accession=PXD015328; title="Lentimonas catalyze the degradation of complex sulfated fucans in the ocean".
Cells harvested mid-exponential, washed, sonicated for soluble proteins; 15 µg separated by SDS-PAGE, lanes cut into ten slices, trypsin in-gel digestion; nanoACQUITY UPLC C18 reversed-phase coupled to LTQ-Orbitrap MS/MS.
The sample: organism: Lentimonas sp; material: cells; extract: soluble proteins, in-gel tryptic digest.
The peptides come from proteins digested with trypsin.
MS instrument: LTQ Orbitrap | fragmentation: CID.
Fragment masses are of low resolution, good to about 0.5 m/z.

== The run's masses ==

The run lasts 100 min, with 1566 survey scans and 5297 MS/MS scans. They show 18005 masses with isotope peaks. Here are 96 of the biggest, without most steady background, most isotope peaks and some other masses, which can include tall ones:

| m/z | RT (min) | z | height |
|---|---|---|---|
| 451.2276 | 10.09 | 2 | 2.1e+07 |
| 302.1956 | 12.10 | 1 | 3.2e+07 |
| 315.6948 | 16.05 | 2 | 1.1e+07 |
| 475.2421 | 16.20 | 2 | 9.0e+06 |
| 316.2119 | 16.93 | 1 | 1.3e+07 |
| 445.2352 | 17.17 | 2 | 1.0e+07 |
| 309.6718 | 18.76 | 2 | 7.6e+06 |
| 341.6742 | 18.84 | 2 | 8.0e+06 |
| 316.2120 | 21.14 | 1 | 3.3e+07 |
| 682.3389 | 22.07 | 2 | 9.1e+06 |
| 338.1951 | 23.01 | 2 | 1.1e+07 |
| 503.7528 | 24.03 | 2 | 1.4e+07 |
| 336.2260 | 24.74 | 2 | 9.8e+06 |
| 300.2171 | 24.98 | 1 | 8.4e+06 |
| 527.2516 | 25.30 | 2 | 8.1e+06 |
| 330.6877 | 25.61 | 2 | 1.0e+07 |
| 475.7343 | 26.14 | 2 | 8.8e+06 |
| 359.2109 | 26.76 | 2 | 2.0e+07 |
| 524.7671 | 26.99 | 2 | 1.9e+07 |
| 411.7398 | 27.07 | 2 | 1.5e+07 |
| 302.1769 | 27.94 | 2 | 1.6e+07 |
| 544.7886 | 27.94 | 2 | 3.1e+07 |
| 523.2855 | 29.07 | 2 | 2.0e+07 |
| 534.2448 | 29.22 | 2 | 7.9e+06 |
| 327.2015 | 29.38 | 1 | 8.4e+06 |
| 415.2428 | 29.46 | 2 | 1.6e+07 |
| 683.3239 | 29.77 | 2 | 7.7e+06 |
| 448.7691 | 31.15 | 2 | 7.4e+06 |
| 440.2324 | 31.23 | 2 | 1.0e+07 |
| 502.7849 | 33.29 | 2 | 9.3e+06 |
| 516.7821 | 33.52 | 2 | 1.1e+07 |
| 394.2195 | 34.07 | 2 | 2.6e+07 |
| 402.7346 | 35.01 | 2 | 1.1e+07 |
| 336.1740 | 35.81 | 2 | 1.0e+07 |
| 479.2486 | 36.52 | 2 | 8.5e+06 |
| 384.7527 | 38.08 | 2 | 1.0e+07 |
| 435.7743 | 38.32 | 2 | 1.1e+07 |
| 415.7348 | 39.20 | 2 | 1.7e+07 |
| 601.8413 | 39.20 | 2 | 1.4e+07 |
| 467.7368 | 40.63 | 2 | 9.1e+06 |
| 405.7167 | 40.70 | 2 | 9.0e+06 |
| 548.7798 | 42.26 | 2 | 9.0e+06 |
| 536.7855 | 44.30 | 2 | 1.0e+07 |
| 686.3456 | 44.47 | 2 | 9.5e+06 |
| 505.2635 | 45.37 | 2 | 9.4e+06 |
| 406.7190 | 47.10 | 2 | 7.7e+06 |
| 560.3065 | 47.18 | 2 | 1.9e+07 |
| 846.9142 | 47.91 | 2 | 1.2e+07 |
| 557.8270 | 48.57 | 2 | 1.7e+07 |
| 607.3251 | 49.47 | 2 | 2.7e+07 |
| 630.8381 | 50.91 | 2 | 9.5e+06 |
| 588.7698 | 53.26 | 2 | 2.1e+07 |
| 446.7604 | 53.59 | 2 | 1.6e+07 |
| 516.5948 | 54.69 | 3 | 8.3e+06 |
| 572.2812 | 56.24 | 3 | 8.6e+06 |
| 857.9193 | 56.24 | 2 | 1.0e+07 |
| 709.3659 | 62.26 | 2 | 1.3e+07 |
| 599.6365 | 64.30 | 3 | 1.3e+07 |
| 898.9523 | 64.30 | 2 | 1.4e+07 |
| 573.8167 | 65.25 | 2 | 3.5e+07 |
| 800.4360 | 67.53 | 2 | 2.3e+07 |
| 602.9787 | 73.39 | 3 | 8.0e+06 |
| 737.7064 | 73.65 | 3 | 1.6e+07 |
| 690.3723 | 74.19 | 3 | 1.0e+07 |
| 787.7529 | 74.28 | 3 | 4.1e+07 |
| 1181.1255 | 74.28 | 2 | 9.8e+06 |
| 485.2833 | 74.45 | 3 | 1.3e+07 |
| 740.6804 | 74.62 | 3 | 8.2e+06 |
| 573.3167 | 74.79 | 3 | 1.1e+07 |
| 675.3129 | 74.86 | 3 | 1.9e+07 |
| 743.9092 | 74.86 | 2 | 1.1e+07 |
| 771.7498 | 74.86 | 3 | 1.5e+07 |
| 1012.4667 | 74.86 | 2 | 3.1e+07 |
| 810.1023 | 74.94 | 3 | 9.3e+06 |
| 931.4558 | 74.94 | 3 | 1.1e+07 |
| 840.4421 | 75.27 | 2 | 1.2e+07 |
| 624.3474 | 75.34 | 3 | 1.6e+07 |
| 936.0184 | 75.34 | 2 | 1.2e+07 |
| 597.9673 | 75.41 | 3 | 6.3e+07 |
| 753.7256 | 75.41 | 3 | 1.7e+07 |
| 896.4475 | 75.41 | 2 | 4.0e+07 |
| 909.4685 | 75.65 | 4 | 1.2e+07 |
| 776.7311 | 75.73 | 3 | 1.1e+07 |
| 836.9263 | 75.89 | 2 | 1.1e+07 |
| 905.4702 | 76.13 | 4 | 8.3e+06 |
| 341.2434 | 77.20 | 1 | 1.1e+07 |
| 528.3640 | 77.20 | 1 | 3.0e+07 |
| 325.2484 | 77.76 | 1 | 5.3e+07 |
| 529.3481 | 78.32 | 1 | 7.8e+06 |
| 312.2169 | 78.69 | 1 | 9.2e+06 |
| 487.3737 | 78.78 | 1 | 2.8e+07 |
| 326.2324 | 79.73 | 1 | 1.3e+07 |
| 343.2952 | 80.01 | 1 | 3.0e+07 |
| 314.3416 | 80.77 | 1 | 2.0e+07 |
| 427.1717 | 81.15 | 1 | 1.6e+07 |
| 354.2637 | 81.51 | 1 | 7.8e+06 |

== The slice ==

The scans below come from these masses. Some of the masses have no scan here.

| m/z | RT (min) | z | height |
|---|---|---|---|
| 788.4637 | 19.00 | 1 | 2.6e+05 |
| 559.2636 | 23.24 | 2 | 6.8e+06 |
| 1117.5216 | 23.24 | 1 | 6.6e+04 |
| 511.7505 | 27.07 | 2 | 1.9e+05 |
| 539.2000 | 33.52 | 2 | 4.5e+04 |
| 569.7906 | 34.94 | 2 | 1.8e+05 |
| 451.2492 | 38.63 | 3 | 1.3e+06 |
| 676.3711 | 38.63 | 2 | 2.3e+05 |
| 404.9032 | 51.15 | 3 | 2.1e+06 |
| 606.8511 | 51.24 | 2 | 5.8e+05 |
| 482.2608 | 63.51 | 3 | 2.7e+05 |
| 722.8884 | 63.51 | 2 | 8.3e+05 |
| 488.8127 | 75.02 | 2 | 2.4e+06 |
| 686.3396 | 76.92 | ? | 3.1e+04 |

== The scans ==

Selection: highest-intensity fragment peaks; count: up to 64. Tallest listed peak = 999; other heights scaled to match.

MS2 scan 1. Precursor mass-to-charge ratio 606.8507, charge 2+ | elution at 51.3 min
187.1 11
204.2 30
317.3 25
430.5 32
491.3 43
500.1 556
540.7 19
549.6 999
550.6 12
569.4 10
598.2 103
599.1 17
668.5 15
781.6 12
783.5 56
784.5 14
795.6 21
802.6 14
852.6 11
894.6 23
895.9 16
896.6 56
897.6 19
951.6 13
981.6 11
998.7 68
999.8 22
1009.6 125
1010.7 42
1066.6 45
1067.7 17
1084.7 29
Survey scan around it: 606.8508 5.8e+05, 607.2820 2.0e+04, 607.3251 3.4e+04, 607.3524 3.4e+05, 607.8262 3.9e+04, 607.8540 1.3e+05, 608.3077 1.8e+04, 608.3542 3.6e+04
Best candidate: DVPVRSEILGK
Probability correct: 0.99
Interpreted peaks:
mz,ion
204.2,y2
317.3,y3
430.5,y4
998.7,y9
500.1,y9²⁺
549.6,y10²⁺
783.5,b7
896.6,b8
1009.6,b9
1066.6,b10
598.2,prec-H2O²⁺
897.6,b8 isotope
999.8,y9 isotope
1010.7,b9 isotope
1067.7,b10 isotope

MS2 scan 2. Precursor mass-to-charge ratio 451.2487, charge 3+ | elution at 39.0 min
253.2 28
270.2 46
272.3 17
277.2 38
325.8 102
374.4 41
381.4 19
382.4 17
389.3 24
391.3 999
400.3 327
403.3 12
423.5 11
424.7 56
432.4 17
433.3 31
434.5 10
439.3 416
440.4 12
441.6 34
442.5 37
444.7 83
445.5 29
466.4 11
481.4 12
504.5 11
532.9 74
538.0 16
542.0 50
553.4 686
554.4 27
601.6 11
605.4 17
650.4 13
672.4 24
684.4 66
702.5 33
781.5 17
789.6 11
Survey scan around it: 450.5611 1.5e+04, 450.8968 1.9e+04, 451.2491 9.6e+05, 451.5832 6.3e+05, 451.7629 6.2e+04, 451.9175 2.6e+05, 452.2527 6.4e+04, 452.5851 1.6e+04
Best candidate: LRPGEPPTTANAK
Probability correct: 0.99
Interpreted peaks:
mz,ion
702.5,y7
400.3,y8²⁺
542.0,y11²⁺
270.2,b2
553.4,b5
277.2,b5²⁺
325.8,b6²⁺
374.4,b7²⁺
424.7,b8²⁺
684.4,y7-H2O
391.3,y8-H2O²⁺
532.9,y11-H2O²⁺
554.4,b5 isotope

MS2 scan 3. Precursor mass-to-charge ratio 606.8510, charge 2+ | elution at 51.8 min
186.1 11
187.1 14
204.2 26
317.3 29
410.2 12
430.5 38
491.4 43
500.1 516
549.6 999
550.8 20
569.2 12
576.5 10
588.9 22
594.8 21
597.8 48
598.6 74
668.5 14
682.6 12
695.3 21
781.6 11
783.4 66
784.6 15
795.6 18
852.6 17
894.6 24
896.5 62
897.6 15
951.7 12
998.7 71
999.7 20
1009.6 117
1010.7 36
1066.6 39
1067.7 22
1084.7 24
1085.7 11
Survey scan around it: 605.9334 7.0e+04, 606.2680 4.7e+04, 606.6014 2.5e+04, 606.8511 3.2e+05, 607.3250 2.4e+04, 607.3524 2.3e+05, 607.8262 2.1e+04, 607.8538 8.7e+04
The same precursor as scan 1. Recurring here: that scan's b9, b10, y2, y3, y4, y9, y9²⁺ and y10²⁺.
Best candidate: DVPVRSEILGK
Probability correct: 0.99
Interpreted peaks:
mz,ion
204.2,y2
317.3,y3
430.5,y4
998.7,y9
500.1,y9²⁺
549.6,y10²⁺
783.4,b7
896.5,b8
1009.6,b9
1066.6,b10
186.1,y2-H2O
897.6,b8 isotope
999.7,y9 isotope
1010.7,b9 isotope
1067.7,b10 isotope

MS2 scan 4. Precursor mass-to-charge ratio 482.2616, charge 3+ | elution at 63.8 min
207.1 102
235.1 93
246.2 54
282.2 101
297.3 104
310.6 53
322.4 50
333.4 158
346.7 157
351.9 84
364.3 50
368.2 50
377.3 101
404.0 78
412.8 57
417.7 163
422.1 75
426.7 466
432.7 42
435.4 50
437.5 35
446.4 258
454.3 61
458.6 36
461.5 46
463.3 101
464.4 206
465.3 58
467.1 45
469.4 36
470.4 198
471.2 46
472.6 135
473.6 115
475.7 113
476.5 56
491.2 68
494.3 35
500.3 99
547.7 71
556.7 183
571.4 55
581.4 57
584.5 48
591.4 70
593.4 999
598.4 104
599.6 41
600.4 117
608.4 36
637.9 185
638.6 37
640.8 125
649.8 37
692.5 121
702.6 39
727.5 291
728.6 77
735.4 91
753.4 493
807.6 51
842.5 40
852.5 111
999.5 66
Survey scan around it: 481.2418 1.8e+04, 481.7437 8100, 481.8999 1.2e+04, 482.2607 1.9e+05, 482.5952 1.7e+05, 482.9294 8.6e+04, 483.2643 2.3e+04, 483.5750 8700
Best candidate: PALPDSGDVFISVK
Probability correct: 0.99
Interpreted peaks:
mz,ion
246.2,y2
333.4,y3
446.4,y4
593.4,y5
297.3,y5²⁺
692.5,y6
346.7,y6²⁺
807.6,y7
432.7,y8²⁺
282.2,b3
494.3,b5
581.4,b6
753.4,b8
377.3,b8²⁺
852.5,b9
426.7,b9²⁺
999.5,b10
500.3,b10²⁺
556.7,b11²⁺
600.4,b12²⁺
735.4,b8-H2O
368.2,b8-H2O²⁺

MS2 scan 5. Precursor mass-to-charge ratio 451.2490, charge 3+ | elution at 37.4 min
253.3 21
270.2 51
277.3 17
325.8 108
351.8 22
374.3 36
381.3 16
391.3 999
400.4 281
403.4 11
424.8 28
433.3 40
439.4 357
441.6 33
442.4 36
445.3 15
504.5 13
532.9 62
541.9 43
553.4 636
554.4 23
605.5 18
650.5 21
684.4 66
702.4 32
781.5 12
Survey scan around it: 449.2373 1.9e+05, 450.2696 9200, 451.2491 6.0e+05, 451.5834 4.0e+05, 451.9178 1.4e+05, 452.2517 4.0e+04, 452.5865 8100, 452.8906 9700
Same precursor as scan 2, but 2 min earlier. The peaks in common include that scan's b2, b5, b6²⁺, b7²⁺, b8²⁺, y7, y8²⁺ and y11²⁺.
Best candidate: LRPGEPPTTANAK
Probability correct: 0.99
Interpreted peaks:
mz,ion
605.5,y6
702.4,y7
351.8,y7²⁺
400.4,y8²⁺
541.9,y11²⁺
270.2,b2
553.4,b5
650.5,b6
325.8,b6²⁺
374.3,b7²⁺
424.8,b8²⁺
391.3,y8-H2O²⁺
532.9,y11-H2O²⁺
554.4,b5 isotope

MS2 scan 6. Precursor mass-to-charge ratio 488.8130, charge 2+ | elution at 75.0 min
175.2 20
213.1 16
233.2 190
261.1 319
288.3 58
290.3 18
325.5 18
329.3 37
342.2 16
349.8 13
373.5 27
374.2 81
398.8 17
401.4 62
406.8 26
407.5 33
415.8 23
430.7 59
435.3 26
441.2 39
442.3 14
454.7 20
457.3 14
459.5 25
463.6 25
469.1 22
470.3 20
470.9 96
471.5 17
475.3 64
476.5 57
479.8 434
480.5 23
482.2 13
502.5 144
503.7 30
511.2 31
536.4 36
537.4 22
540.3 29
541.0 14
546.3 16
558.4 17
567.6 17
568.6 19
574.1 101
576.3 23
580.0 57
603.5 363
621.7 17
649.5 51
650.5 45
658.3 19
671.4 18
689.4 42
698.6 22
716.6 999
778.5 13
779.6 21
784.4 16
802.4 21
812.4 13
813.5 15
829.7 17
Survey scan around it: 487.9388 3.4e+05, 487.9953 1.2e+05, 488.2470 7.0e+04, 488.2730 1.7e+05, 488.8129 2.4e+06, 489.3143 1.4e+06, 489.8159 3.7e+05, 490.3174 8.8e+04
Best candidate: FLLTTLLR
Probability correct: 0.99
Interpreted peaks:
mz,ion
175.2,y1
288.3,y2
401.4,y3
502.5,y4
603.5,y5
716.6,y6
261.1,b2
374.2,b3
475.3,b4
576.3,b5
689.4,b6
802.4,b7
698.6,y6-H2O
233.2,a2
479.8,prec-H2O²⁺

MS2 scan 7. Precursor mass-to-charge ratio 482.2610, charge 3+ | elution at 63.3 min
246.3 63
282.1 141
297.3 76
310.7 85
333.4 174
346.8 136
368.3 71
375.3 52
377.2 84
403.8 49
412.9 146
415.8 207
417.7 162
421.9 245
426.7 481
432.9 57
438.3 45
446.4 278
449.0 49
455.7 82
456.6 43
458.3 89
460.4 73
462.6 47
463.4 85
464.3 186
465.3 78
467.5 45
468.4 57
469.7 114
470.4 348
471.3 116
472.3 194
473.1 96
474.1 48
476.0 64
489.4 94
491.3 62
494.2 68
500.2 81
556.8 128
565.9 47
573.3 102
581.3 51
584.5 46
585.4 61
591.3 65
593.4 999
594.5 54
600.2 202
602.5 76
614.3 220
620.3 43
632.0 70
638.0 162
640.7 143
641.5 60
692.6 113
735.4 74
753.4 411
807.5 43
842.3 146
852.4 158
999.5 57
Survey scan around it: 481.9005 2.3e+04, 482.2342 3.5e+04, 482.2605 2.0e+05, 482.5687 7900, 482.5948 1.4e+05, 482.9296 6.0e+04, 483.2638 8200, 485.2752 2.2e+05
Same precursor as scan 4 and at about the same time. Shared peaks include scan 4's y3, y4, y5, y5²⁺, y6, y6²⁺, y7 and y8²⁺.
Best candidate: PALPDSGDVFISVK
Probability correct: 0.99
Interpreted peaks:
mz,ion
246.3,y2
333.4,y3
446.4,y4
593.4,y5
297.3,y5²⁺
692.6,y6
346.8,y6²⁺
807.5,y7
432.9,y8²⁺
282.1,b3
494.2,b5
581.3,b6
753.4,b8
377.2,b8²⁺
852.4,b9
426.7,b9²⁺
999.5,b10
500.2,b10²⁺
556.8,b11²⁺
600.2,b12²⁺
573.3,y11-H2O²⁺
620.3,b7-H2O
310.7,b7-H2O²⁺
735.4,b8-H2O
417.7,b9-H2O²⁺
594.5,y5 isotope

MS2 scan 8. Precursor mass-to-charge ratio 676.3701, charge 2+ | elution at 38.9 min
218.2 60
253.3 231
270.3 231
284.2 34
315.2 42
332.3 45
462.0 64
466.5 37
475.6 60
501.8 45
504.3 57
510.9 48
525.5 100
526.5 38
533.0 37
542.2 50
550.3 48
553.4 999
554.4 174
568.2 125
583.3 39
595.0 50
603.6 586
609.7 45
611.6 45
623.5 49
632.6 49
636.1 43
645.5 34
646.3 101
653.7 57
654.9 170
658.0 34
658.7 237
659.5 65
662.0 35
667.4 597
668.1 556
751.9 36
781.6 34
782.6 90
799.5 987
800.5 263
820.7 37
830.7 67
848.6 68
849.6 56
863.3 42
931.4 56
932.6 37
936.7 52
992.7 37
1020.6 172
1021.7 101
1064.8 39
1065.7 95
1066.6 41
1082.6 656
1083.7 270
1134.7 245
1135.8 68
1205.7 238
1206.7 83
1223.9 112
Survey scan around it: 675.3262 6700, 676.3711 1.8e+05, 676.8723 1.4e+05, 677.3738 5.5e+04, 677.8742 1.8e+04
Best candidate: LRPGEPPTTANAK
Probability correct: 0.99
Interpreted peaks:
mz,ion
218.2,y2
332.3,y3
504.3,y5
799.5,y8
1082.6,y11
270.3,b2
553.4,b5
848.6,b8
1020.6,b10
1134.7,b11
568.2,b11²⁺
1205.7,b12
603.6,b12²⁺
315.2,y3-NH3
781.6,y8-H2O
782.6,y8-NH3
1065.7,y11-NH3
253.3,b2-NH3
830.7,b8-H2O
992.7,a10
667.4,prec-H2O²⁺
554.4,b5 isotope
800.5,y8 isotope
1021.7,b10 isotope
1066.6,y11-NH3 isotope
1083.7,y11 isotope
1135.8,b11 isotope
1206.7,b12 isotope

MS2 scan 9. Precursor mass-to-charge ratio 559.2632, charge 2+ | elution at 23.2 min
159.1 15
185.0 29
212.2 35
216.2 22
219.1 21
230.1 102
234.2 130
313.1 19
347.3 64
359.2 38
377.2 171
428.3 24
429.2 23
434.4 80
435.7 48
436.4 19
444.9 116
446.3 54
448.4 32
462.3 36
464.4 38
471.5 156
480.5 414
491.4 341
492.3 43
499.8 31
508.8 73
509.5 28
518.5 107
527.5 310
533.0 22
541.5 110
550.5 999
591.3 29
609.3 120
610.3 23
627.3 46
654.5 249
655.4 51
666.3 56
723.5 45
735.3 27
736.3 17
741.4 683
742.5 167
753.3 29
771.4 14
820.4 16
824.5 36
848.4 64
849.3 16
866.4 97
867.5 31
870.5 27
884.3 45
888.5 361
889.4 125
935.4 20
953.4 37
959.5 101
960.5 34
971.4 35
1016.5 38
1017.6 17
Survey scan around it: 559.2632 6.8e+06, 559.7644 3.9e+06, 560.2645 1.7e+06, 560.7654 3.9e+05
Best candidate: TGAM(+15.99)SYGSISK
Probability correct: 0.99
Interpreted peaks:
mz,ion
234.2,y2
347.3,y3
434.4,y4
491.4,y5
654.5,y6
741.4,y7
888.5,y8
444.9,y8²⁺
959.5,y9
480.5,y9²⁺
1016.5,y10
508.8,y10²⁺
159.1,b2
230.1,b3
377.2,b4
464.4,b5
627.3,b6
771.4,b8
884.3,b9
971.4,b10
216.2,y2-H2O
723.5,y7-H2O
870.5,y8-H2O
471.5,y9-H2O²⁺
212.2,b3-H2O
359.2,b4-H2O
446.3,b5-H2O
609.3,b6-H2O
666.3,b7-H2O
753.3,b8-H2O
866.4,b9-H2O
953.4,b10-H2O
550.5,prec-H2O²⁺
492.3,y5 isotope
610.3,b6-H2O isotope
655.4,y6 isotope
742.5,y7 isotope
867.5,b9-H2O isotope
889.4,y8 isotope
960.5,y9 isotope
1017.6,y10 isotope

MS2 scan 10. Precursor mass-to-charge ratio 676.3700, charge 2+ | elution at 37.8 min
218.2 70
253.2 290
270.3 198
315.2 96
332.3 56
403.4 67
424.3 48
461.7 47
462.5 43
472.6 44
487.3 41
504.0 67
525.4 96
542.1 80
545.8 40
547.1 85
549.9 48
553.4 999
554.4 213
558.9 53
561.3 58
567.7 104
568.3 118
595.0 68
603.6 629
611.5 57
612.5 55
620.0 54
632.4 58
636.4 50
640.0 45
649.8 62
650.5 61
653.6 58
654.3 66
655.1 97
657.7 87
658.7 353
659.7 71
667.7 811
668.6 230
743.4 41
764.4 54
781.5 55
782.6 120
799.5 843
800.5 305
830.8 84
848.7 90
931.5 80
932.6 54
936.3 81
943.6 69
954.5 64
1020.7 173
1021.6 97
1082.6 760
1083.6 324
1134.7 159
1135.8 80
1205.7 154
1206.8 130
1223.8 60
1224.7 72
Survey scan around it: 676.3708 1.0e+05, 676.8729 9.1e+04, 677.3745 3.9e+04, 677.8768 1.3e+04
The same precursor as scan 8. The peaks in common include that scan's b10, b11, b12, b12²⁺, y2, y3, y8 and y11.
Best candidate: LRPGEPPTTANAK
Probability correct: 0.99
Interpreted peaks:
mz,ion
218.2,y2
332.3,y3
403.4,y4
799.5,y8
1082.6,y11
620.0,y12²⁺
270.3,b2
424.3,b4
553.4,b5
650.5,b6
848.7,b8
1020.7,b10
1134.7,b11
1205.7,b12
603.6,b12²⁺
315.2,y3-NH3
487.3,y5-NH3
781.5,y8-H2O
253.2,b2-NH3
632.4,b6-H2O
525.4,a5
667.7,prec-H2O²⁺
554.4,b5 isotope
800.5,y8 isotope
1021.6,b10 isotope
1083.6,y11 isotope
1135.8,b11 isotope
1206.8,b12 isotope

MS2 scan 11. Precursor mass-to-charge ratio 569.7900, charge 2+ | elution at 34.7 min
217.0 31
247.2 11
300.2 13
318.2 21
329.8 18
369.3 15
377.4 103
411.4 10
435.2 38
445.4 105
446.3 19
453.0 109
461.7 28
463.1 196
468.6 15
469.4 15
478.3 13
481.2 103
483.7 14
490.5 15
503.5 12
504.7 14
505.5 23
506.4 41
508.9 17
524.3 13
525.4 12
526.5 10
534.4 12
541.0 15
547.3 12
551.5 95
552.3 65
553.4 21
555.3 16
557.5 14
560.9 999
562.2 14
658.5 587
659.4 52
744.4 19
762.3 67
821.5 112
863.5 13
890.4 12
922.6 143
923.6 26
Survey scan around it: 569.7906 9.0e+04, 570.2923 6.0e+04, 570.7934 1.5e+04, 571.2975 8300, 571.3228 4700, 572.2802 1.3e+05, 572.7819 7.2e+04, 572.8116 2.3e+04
Best candidate: TDTYPAITTR
Probability correct: 0.99
Interpreted peaks:
mz,ion
377.4,y3
658.5,y6
821.5,y7
922.6,y8
461.7,y8²⁺
217.0,b2
318.2,b3
481.2,b4
762.3,b7
453.0,y8-H2O²⁺
463.1,b4-H2O
560.9,prec-H2O²⁺
659.4,y6 isotope
923.6,y8 isotope

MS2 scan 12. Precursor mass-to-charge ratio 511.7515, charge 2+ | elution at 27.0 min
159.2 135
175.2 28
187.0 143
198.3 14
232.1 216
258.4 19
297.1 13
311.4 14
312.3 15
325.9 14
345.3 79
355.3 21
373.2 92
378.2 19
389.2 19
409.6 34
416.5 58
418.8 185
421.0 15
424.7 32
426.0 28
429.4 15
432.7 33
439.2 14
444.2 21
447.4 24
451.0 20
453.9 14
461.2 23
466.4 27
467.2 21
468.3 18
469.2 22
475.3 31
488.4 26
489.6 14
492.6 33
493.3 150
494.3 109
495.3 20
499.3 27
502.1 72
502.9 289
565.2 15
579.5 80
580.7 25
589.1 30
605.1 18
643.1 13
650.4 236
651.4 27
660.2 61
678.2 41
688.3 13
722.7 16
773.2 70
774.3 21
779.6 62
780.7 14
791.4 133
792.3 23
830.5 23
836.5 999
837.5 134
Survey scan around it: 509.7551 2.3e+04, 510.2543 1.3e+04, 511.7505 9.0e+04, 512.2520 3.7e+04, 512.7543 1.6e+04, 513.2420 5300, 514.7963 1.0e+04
Best candidate: SVGEAM(+15.99)SIGR
Probability correct: 0.99
Interpreted peaks:
mz,ion
175.2,y1
232.1,y2
579.5,y5
650.4,y6
779.6,y7
836.5,y8
418.8,y8²⁺
187.0,b2
373.2,b4
444.2,b5
678.2,b7
791.4,b8
355.3,b4-H2O
830.5,b9-H2O
159.2,a2
502.9,prec-H2O²⁺
651.4,y6 isotope
780.7,y7 isotope
792.3,b8 isotope
837.5,y8 isotope

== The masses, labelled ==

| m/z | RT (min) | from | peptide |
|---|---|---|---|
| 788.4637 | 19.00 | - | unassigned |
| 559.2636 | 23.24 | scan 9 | TGAM(+15.99)SYGSISK |
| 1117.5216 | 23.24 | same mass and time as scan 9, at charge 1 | TGAM(+15.99)SYGSISK |
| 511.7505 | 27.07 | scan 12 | SVGEAM(+15.99)SIGR |
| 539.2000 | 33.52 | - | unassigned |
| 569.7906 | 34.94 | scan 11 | TDTYPAITTR |
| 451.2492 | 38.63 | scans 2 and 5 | LRPGEPPTTANAK |
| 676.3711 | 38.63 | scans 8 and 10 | LRPGEPPTTANAK |
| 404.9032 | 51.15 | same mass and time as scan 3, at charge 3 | DVPVRSEILGK |
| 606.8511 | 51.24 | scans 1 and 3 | DVPVRSEILGK |
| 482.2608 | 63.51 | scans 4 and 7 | PALPDSGDVFISVK |
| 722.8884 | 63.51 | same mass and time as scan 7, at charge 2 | PALPDSGDVFISVK |
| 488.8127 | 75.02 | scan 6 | FLLTTLLR |
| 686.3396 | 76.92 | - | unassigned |